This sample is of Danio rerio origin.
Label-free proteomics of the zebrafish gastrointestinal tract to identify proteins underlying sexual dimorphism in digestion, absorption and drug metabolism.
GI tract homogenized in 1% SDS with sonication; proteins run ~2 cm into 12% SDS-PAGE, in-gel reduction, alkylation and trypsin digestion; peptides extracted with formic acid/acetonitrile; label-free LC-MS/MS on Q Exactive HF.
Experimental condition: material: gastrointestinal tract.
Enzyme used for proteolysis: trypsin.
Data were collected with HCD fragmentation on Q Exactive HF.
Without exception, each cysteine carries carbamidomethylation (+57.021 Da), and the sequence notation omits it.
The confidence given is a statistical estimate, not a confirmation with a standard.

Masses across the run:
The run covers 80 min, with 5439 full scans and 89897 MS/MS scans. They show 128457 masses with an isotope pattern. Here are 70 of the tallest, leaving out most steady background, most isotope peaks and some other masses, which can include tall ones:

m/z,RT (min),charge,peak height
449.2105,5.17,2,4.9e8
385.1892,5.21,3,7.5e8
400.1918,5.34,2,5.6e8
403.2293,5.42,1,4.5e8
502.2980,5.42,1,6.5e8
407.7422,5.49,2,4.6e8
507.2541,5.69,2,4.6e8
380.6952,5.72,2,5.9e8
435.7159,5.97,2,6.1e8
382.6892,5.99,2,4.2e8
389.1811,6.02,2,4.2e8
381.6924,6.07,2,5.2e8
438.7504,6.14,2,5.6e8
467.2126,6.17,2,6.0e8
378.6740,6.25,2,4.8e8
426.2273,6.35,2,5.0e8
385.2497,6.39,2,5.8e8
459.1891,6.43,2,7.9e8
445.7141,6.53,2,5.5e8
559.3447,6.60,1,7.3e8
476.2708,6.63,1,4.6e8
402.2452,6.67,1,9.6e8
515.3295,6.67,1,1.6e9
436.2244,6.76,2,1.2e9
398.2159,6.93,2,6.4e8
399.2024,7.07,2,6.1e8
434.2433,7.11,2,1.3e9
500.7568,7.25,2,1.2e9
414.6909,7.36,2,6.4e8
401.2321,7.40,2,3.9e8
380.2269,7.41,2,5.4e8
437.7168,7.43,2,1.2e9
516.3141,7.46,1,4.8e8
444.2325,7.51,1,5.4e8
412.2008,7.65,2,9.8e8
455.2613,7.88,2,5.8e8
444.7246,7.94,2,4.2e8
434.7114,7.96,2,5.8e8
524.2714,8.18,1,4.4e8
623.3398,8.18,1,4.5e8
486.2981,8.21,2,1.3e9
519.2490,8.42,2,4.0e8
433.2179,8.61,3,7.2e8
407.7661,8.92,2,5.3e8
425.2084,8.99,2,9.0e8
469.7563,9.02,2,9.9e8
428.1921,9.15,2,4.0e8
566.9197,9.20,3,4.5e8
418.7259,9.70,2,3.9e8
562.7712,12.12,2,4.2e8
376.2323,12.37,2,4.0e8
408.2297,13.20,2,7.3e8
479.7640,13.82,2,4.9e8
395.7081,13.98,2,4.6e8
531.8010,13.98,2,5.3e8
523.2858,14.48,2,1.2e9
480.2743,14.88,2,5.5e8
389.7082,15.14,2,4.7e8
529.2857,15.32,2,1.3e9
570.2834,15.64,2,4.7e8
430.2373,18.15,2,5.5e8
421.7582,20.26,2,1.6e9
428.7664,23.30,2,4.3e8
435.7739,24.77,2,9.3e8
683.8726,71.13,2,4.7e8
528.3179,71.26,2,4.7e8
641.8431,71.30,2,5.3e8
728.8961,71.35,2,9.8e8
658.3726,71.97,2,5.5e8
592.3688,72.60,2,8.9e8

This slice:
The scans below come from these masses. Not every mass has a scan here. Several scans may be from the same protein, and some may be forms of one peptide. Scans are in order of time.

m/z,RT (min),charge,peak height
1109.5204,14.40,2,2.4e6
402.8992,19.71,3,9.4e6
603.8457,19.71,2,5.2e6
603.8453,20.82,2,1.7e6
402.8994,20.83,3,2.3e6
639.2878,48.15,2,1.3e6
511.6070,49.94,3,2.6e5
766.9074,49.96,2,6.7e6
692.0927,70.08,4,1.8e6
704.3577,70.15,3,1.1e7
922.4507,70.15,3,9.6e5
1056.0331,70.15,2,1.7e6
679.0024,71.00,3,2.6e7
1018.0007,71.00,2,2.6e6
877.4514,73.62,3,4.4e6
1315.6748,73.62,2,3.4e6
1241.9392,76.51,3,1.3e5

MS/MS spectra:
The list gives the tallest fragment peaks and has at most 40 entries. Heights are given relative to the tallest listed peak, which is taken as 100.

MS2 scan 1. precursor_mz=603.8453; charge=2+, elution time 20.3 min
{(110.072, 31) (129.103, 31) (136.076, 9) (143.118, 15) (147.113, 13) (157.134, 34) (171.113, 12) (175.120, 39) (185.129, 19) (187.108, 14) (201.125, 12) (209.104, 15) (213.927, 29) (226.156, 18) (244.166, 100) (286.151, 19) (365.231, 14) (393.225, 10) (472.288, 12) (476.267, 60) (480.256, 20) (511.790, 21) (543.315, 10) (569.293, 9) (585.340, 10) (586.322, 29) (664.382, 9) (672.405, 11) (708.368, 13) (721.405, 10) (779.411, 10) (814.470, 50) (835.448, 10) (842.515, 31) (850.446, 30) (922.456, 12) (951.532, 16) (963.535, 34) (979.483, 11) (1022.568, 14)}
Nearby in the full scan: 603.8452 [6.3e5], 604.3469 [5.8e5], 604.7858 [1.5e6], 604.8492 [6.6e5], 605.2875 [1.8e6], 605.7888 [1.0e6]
Peak identities: 147.113 (y1) | 244.166 (y2) | 543.315 (y5) | 814.470 (y8) | 951.532 (y9) | 476.267 (y9^2+) | 1022.568 (y10) | 511.790 (y10^2+) | 185.129 (b2) | 393.225 (b4) | 664.382 (b7) | 721.405 (b8) | 850.446 (b9) | 963.535 (b10) | 129.103 (y1-H2O) | 226.156 (y2-H2O) | 157.134 (a2) | 365.231 (a4) | 143.118 (IG-CO internal) | 171.113 (IG internal) | 209.104 (AH internal) | 110.072 (immonium H)
Peptide matches: {"AIAHGTIGELPK": 0.99}
Source protein: Neutral ceramidase (asah2, Q5W7F1)

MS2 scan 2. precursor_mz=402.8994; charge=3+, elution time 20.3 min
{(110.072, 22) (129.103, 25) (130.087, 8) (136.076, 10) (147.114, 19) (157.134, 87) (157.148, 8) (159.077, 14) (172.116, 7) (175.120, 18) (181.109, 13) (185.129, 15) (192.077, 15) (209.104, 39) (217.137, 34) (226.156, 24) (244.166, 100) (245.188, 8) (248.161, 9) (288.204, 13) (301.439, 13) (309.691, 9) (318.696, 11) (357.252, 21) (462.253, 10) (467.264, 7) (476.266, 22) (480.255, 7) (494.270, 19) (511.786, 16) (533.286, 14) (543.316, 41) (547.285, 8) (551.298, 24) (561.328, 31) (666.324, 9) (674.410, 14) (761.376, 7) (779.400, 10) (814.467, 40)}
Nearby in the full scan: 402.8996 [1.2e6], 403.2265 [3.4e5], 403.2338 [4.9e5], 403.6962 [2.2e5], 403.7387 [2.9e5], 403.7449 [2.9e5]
Same neutral mass as scan 1, at another charge and at about the same time. The peaks in common include that scan's b2, y1, y2, y5, y8, y9^2+ and y10^2+.
Peak identities: 147.114 (y1) | 244.166 (y2) | 357.252 (y3) | 543.316 (y5) | 814.467 (y8) | 476.266 (y9^2+) | 511.786 (y10^2+) | 185.129 (b2) | 551.298 (b6) | 129.103 (y1-H2O) | 130.087 (y1-NH3) | 226.156 (y2-H2O) | 467.264 (y9-H2O^2+) | 533.286 (b6-H2O) | 157.134 (a2) | 159.077 (GT internal) | 181.109 (AH-CO internal) | 209.104 (AH internal) | 110.072 (immonium H)
Peptide matches: {"AIAHGTIGELPK": 0.99}
Source protein: Neutral ceramidase (asah2, Q5W7F1)

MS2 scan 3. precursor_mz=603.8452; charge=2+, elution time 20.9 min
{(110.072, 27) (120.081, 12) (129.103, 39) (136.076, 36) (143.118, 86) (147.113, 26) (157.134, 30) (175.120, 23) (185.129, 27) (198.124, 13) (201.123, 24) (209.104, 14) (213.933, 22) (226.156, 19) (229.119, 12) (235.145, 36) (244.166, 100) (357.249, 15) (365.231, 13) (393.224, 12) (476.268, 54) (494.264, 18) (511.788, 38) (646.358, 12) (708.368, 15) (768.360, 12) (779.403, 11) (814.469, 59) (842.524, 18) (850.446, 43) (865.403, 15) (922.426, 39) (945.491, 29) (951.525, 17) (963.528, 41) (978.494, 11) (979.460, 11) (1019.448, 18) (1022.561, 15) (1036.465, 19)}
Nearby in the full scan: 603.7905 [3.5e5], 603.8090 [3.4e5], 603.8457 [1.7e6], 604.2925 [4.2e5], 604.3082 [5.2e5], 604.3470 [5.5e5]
The same precursor as scan 1. The peaks in common include that scan's b10, y1, y2, y8, y9, y9^2+, y10 and y10^2+.
Peak identities: 147.113 (y1) | 244.166 (y2) | 357.249 (y3) | 814.469 (y8) | 951.525 (y9) | 476.268 (y9^2+) | 1022.561 (y10) | 511.788 (y10^2+) | 185.129 (b2) | 393.224 (b4) | 850.446 (b9) | 963.528 (b10) | 129.103 (y1-H2O) | 226.156 (y2-H2O) | 157.134 (a2) | 365.231 (a4) | 209.104 (AH internal) | 110.072 (immonium H)
Peptide matches: {"AIAHGTIGELPK": 0.99}
Source protein: Neutral ceramidase (asah2, Q5W7F1)

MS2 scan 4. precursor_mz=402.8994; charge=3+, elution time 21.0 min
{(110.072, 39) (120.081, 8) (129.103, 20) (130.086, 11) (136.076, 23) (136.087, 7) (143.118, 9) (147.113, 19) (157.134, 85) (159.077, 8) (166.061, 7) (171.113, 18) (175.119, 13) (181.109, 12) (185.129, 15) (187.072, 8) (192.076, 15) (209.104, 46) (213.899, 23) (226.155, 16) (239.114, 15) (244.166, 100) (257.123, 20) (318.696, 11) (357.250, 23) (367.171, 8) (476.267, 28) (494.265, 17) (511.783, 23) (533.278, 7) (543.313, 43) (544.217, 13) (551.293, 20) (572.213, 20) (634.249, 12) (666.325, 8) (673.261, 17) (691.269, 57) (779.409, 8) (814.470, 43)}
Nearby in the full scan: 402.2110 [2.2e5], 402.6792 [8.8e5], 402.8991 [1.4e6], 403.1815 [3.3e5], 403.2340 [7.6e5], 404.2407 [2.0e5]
The same precursor as scan 2. The peaks in common include scan 2's b6, y1, y2, y3, y5, y8, y9^2+ and y10^2+.
Peak identities: 147.113 (y1) | 244.166 (y2) | 357.250 (y3) | 543.313 (y5) | 814.470 (y8) | 476.267 (y9^2+) | 511.783 (y10^2+) | 185.129 (b2) | 551.293 (b6) | 129.103 (y1-H2O) | 130.086 (y1-NH3) | 226.155 (y2-H2O) | 533.278 (b6-H2O) | 157.134 (a2) | 143.118 (IG-CO internal) | 159.077 (GT internal) | 171.113 (IG internal) | 181.109 (AH-CO internal) | 187.072 (GE internal) | 209.104 (AH internal) | 367.171 (AHGT internal) | 110.072 (immonium H)
Peptide matches: {"AIAHGTIGELPK": 0.99}
Source protein: Neutral ceramidase (asah2, Q5W7F1)

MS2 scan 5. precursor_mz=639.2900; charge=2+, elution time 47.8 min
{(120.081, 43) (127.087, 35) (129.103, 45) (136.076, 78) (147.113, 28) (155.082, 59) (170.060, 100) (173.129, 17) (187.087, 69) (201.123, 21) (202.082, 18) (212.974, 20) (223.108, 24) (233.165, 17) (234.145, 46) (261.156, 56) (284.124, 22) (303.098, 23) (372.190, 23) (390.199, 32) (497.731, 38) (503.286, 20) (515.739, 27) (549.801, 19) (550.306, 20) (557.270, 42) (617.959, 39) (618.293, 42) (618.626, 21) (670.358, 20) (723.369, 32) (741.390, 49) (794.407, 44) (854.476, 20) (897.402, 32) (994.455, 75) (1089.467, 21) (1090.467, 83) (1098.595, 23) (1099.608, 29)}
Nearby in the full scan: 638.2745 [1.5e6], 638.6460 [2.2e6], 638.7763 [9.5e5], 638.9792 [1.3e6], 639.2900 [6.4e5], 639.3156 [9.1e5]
Peak identities: 147.113 (y1) | 897.402 (y7) | 994.455 (y8) | 497.731 (y8^2+) | 155.082 (b2) | 284.124 (b3) | 129.103 (y1-H2O) | 127.087 (a2) | 120.081 (immonium F)
Peptide matches: {"GPEPPFFDEDK": 0.90}
Source protein: Neutral ceramidase (asah2, Q5W7F1)
Likely also present: ISNQEEDPFIAIHADSK/3 at m/z 638.65, with 201.123 (b2) | 234.145 (y2) | 557.270 (y5) | 670.358 (y6) | 741.390 (y7) | 854.476 (y8) | 1098.595 (y10)

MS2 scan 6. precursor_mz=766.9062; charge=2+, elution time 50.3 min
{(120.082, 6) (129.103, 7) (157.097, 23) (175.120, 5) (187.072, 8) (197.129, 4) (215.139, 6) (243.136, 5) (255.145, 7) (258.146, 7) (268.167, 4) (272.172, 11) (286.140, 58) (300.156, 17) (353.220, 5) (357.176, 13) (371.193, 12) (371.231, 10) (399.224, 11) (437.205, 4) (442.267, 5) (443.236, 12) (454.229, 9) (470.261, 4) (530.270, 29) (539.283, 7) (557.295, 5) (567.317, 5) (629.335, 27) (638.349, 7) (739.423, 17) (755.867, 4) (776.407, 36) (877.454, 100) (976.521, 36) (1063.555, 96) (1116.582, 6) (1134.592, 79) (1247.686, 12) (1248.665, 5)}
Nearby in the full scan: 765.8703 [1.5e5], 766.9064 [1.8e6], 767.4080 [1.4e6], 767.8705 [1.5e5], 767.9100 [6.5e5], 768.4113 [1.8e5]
Peak identities: 175.120 (y1) | 272.172 (y2) | 443.236 (y4) | 530.270 (y5) | 629.335 (y6) | 776.407 (y7) | 877.454 (y8) | 976.521 (y9) | 1063.555 (y10) | 1134.592 (y11) | 1247.686 (y12) | 157.097 (b2) | 286.140 (b3) | 399.224 (b4) | 470.261 (b5) | 557.295 (b6) | 255.145 (y2-NH3) | 1116.582 (y11-H2O) | 539.283 (b6-H2O) | 638.349 (b7-H2O) | 129.103 (a2) | 258.146 (a3) | 371.231 (a4) | 442.267 (a5) | 187.072 (GE internal) | 215.139 (EI-CO internal) | 243.136 (EI internal) | 300.156 (GEI internal) | 371.193 (GEIA internal) | 120.082 (immonium F)
Peptide matches: {"VGEIASVTFVSGNPR": 0.99}
Source protein: Neutral ceramidase (asah2, Q5W7F1)

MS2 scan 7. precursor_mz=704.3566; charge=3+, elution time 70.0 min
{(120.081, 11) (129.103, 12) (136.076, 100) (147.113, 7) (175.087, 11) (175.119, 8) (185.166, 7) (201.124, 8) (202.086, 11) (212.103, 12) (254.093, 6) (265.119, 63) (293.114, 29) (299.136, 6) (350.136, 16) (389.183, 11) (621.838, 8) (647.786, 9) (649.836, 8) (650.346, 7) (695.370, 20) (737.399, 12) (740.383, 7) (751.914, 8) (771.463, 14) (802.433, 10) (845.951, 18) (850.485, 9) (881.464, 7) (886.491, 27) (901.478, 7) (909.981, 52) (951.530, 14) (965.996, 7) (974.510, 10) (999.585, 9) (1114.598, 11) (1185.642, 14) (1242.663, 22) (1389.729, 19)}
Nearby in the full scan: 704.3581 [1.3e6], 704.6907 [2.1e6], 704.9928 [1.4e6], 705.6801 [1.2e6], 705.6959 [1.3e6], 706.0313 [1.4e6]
Peak identities: 175.119 (y1) | 737.399 (y6) | 850.485 (y7) | 951.530 (y8) | 1185.642 (y10) | 1242.663 (y11) | 621.838 (y11^2+) | 1389.729 (y12) | 695.370 (y12^2+) | 751.914 (y13^2+) | 802.433 (y14^2+) | 845.951 (y15^2+) | 881.464 (y16^2+) | 909.981 (y17^2+) | 974.510 (y18^2+) | 293.114 (b2) | 350.136 (b3) | 901.478 (y17-NH3^2+) | 965.996 (y18-NH3^2+) | 265.119 (a2) | 201.124 (LS internal) | 120.081 (immonium F) | 136.076 (immonium Y)
Peptide matches: {"YEGASTIFGPHTLSAYIQR": 0.99}
Source protein: Neutral ceramidase (asah2, Q5W7F1)

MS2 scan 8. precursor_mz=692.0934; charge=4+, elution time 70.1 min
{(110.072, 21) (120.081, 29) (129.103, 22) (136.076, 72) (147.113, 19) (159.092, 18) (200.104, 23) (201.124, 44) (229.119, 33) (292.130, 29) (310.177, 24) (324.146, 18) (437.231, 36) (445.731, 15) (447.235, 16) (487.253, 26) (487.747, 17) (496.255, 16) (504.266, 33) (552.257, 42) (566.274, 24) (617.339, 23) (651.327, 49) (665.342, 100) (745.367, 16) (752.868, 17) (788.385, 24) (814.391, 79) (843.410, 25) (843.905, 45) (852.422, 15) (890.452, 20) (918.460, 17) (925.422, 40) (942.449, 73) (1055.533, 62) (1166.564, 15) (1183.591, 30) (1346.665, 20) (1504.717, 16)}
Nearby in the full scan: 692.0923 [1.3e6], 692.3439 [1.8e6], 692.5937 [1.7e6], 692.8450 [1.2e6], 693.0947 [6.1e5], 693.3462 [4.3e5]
Peak identities: 147.113 (y1) | 310.177 (y2) | 447.235 (y3) | 651.327 (y5) | 814.391 (y6) | 942.449 (y7) | 1055.533 (y8) | 1183.591 (y9) | 1346.665 (y10) | 1504.717 (y12) | 752.868 (y12^2+) | 788.385 (y13^2+) | 852.422 (y14^2+) | 229.119 (b2) | 552.257 (b4) | 665.342 (b5) | 890.452 (b7) | 445.731 (b7^2+) | 496.255 (b8^2+) | 129.103 (y1-H2O) | 925.422 (y7-NH3) | 1166.564 (y9-NH3) | 843.410 (y14-H2O^2+) | 843.905 (y14-NH3^2+) | 487.253 (b8-H2O^2+) | 201.124 (a2) | 200.104 (AQ internal) | 292.130 (YQ internal) | 324.146 (WH internal) | 437.231 (WHI internal) | 566.274 (EWHI internal) | 110.072 (immonium H) | 120.081 (immonium F) | 136.076 (immonium Y) | 159.092 (immonium W)
Peptide matches: {"VEWHIPQTAQAGTYQIQYFGHYK": 0.99}
Source protein: Neutral ceramidase (asah2, Q5W7F1)

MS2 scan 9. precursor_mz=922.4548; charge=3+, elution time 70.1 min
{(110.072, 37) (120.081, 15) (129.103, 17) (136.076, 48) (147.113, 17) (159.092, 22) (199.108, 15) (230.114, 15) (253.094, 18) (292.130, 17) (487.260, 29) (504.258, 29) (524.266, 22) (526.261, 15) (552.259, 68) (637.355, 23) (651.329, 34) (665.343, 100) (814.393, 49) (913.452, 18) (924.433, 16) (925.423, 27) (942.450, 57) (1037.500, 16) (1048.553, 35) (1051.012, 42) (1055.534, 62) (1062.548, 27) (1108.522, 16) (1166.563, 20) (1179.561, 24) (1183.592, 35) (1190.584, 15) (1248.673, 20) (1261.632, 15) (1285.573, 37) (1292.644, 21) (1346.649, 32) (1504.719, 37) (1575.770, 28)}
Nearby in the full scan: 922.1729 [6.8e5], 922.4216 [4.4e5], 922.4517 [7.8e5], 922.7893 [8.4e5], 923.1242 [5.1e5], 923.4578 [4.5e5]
Same neutral mass as scan 8, at another charge and at about the same time. The peaks in common include scan 8's y1, y5, y6, y7, y8, y9, y10 and y12.
Peak identities: 147.113 (y1) | 504.258 (y4) | 651.329 (y5) | 814.393 (y6) | 942.450 (y7) | 1055.534 (y8) | 1183.592 (y9) | 1346.649 (y10) | 1504.719 (y12) | 1575.770 (y13) | 1051.012 (y18^2+) | 552.259 (b4) | 665.343 (b5) | 1062.548 (b9) | 1190.584 (b10) | 1261.632 (b11) | 129.103 (y1-H2O) | 925.423 (y7-NH3) | 1166.563 (y9-NH3) | 524.266 (a4) | 230.114 (QT internal) | 292.130 (YQ internal) | 526.261 (PQTAQ internal) | 110.072 (immonium H) | 120.081 (immonium F) | 136.076 (immonium Y) | 159.092 (immonium W)
Peptide matches: {"VEWHIPQTAQAGTYQIQYFGHYK": 0.99}
Source protein: Neutral ceramidase (asah2, Q5W7F1)

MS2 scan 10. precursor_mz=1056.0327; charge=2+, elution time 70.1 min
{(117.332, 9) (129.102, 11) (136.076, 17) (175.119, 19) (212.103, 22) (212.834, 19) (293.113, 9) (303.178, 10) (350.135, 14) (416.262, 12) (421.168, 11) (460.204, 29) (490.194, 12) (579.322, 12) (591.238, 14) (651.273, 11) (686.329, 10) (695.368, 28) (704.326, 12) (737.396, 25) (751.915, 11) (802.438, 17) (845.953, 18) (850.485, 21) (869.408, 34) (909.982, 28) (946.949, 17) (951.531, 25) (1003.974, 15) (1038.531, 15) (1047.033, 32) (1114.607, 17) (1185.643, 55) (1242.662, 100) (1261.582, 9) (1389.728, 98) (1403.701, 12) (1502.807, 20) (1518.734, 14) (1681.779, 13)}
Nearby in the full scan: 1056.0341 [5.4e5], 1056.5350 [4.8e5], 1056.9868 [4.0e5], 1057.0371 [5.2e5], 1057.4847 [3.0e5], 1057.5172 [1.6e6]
Same neutral mass as scan 7, at another charge and at about the same time. Shared peaks include that scan's y10, y11, y12, y12^2+, y13^2+, y14^2+, y15^2+ and y17^2+.
Peak identities: 175.119 (y1) | 303.178 (y2) | 416.262 (y3) | 579.322 (y4) | 737.396 (y6) | 850.485 (y7) | 951.531 (y8) | 1185.643 (y10) | 1242.662 (y11) | 1389.728 (y12) | 695.368 (y12^2+) | 1502.807 (y13) | 751.915 (y13^2+) | 802.438 (y14^2+) | 845.953 (y15^2+) | 909.982 (y17^2+) | 293.113 (b2) | 350.135 (b3) | 421.168 (b4) | 869.408 (b8) | 1261.582 (b12) | 490.194 (b5-H2O) | 591.238 (b6-H2O) | 704.326 (b7-H2O) | 1047.033 (precursor-H2O^2+) | 136.076 (immonium Y)
Peptide matches: {"YEGASTIFGPHTLSAYIQR": 0.99}
Source protein: Neutral ceramidase (asah2, Q5W7F1)

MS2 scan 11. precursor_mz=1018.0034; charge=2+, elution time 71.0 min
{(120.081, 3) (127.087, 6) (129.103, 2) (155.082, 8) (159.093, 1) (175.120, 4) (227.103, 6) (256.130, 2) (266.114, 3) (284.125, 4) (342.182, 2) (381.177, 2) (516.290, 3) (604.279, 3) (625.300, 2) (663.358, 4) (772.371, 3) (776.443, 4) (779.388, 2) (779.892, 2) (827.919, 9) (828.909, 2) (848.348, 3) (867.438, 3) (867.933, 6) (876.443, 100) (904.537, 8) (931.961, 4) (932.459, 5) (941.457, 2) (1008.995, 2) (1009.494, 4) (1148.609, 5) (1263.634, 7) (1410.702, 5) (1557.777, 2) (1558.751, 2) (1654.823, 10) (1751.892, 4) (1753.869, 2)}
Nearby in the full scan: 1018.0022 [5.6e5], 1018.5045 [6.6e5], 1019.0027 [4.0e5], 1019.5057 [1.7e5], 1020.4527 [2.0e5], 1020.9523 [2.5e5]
Compared with scan 5, this peptide measures about 757.43 Da heavier. Shared peaks include scan 5's b2 and b3. Moved by the same mass, divided by the ion's charge: scan 5's y1 to 904.537 (y7 here), y7 to 1654.823 (y13 here), y8 to 1751.892 (y14 here), y8^2+ to 876.443 (y14^2+ here).
Peak identities: 175.120 (y1) | 516.290 (y4) | 663.358 (y5) | 776.443 (y6) | 904.537 (y7) | 1148.609 (y9) | 1263.634 (y10) | 1410.702 (y11) | 1557.777 (y12) | 779.388 (y12^2+) | 1654.823 (y13) | 827.919 (y13^2+) | 1751.892 (y14) | 876.443 (y14^2+) | 155.082 (b2) | 284.125 (b3) | 381.177 (b4) | 625.300 (b6) | 772.371 (b7) | 867.438 (y14-H2O^2+) | 867.933 (y14-NH3^2+) | 931.961 (y15-H2O^2+) | 932.459 (y15-NH3^2+) | 266.114 (b3-H2O) | 127.087 (a2) | 256.130 (a3) | 1008.995 (precursor-H2O^2+) | 1009.494 (precursor-NH3^2+) | 227.103 (PE internal) | 342.182 (PPF internal) | 604.279 (PPFFD internal) | 120.081 (immonium F) | 779.892 (y12^2+ iso1)
Peptide matches: {"GPEPPFFDEDKLFNQVR": 0.99}
Source protein: Neutral ceramidase (asah2, Q5W7F1)

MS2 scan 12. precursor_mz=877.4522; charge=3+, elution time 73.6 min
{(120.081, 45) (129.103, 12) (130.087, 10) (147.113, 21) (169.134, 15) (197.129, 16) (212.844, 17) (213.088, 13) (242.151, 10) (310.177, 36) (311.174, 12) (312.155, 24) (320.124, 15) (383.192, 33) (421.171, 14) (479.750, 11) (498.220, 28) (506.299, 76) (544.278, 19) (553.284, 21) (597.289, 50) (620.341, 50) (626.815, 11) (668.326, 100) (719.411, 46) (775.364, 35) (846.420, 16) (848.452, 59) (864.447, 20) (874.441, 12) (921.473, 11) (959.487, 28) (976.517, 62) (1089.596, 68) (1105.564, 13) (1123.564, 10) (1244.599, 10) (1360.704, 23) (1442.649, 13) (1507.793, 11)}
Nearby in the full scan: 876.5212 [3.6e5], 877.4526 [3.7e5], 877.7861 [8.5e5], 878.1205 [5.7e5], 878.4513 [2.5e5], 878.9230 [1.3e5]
Peak identities: 147.113 (y1) | 310.177 (y2) | 506.299 (y4) | 620.341 (y5) | 719.411 (y6) | 848.452 (y7) | 976.517 (y8) | 1089.596 (y9) | 1360.704 (y12) | 1507.793 (y13) | 213.088 (b2) | 312.155 (b3) | 383.192 (b4) | 498.220 (b5) | 597.289 (b6) | 668.326 (b7) | 864.447 (b9) | 921.473 (b10) | 1123.564 (b12) | 129.103 (y1-H2O) | 130.087 (y1-NH3) | 959.487 (y8-NH3) | 479.750 (y8-H2O^2+) | 1105.564 (b12-H2O) | 169.134 (PV-CO internal) | 197.129 (PV internal) | 242.151 (LQ internal) | 311.174 (VNP internal) | 320.124 (FGD internal) | 421.171 (TFGD internal) | 120.081 (immonium F)
Peptide matches: {"DPVADVAPVGTTFGDVLQEVNPVYK": 0.99}
Source protein: Neutral ceramidase (asah2, Q5W7F1)

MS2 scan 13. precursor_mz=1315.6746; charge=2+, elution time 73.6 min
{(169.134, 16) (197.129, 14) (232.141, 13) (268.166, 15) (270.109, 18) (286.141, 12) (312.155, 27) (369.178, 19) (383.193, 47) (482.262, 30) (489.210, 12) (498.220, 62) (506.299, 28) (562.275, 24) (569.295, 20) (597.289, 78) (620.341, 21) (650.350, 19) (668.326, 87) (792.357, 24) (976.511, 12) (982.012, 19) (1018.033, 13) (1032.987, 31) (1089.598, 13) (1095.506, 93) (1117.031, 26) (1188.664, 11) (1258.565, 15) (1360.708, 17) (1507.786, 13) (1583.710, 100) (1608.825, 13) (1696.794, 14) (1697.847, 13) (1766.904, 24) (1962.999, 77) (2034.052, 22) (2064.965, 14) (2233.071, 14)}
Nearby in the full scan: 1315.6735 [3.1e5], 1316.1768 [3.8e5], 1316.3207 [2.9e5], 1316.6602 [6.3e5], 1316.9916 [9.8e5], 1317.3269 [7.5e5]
Same neutral mass as scan 12, in a different charge state and at about the same time. Recurring here: that scan's b6, b7, y4, y5, y8, y9, y12 and y13.
Peak identities: 506.299 (y4) | 620.341 (y5) | 976.511 (y8) | 1089.598 (y9) | 1188.664 (y10) | 1360.708 (y12) | 1507.786 (y13) | 1608.825 (y14) | 1766.904 (y16) | 1962.999 (y18) | 982.012 (y18^2+) | 2034.052 (y19) | 312.155 (b3) | 383.193 (b4) | 498.220 (b5) | 597.289 (b6) | 668.326 (b7) | 569.295 (a6) | 169.134 (PV-CO internal) | 197.129 (PV internal) | 268.166 (PVA internal) | 286.141 (VAD internal) | 482.262 (PVADV internal)
Peptide matches: {"DPVADVAPVGTTFGDVLQEVNPVYK": 0.99}
Source protein: Neutral ceramidase (asah2, Q5W7F1)

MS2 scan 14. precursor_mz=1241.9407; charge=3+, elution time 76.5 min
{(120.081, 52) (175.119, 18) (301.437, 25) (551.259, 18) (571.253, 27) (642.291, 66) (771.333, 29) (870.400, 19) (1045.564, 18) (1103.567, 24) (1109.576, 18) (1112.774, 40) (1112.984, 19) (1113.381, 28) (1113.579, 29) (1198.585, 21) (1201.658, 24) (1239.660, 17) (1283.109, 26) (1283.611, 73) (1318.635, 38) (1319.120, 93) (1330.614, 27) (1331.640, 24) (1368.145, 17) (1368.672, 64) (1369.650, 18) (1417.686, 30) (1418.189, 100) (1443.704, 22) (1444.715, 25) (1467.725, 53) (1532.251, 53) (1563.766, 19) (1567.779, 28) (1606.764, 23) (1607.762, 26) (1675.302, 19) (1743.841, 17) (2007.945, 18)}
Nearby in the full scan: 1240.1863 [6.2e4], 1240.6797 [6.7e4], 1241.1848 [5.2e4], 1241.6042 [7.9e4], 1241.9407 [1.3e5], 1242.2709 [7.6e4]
Peak identities: 175.119 (y1) | 1330.614 (y10) | 1443.704 (y11) | 1606.764 (y12) | 1743.841 (y13) | 2007.945 (y15) | 1283.611 (y20^2+) | 1319.120 (y21^2+) | 1368.672 (y22^2+) | 1418.189 (y23^2+) | 1467.725 (y24^2+) | 1532.251 (y25^2+) | 1567.779 (y26^2+) | 1675.302 (y28^2+) | 1198.585 (y30^3+) | 571.253 (b5-H2O) | 642.291 (b6-H2O) | 771.333 (b7-H2O) | 870.400 (b8-H2O) | 120.081 (immonium F) | 1444.715 (y11 iso1) | 1607.762 (y12 iso1)
Peptide matches: {"EPFTNAEVVVAGLCN(+0.98)IYTHYITTYEEYQIQR via the M+1 peak": 0.75, "EPFTNAEVVVAGLCNIYTHYITTYEEYQIQR via the M+2 peak": 0.15}
The extra dalton could be deamidation or an isotope peak.
Source protein: Neutral ceramidase (asah2, Q5W7F1)

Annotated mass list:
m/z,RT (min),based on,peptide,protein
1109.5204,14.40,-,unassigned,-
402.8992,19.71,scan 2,AIAHGTIGELPK,asah2
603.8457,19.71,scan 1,AIAHGTIGELPK,asah2
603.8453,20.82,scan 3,AIAHGTIGELPK,asah2
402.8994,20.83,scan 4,AIAHGTIGELPK,asah2
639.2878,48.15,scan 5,GPEPPFFDEDK,asah2
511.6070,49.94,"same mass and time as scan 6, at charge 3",VGEIASVTFVSGNPR,asah2
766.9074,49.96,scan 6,VGEIASVTFVSGNPR,asah2
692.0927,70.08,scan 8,VEWHIPQTAQAGTYQIQYFGHYK,asah2
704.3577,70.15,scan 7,YEGASTIFGPHTLSAYIQR,asah2
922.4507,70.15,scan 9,VEWHIPQTAQAGTYQIQYFGHYK,asah2
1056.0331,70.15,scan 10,YEGASTIFGPHTLSAYIQR,asah2
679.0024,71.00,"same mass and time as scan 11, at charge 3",GPEPPFFDEDKLFNQVR,asah2
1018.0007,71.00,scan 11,GPEPPFFDEDKLFNQVR,asah2
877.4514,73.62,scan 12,DPVADVAPVGTTFGDVLQEVNPVYK,asah2
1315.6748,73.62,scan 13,DPVADVAPVGTTFGDVLQEVNPVYK,asah2
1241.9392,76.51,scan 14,EPFTNAEVVVAGLCN(+0.98)IYTHYITTYEEYQIQR via the M+1 peak (uncertain),asah2

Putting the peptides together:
- Scans 1, 2, 3, 4, 5, 6, 7, 8, 9, 10, 11, 12, 13 and 14: 8 peptides of Neutral ceramidase (asah2, Q5W7F1). These scans cover residues 519-568, 575-643 and 693-715 of its 743 residues.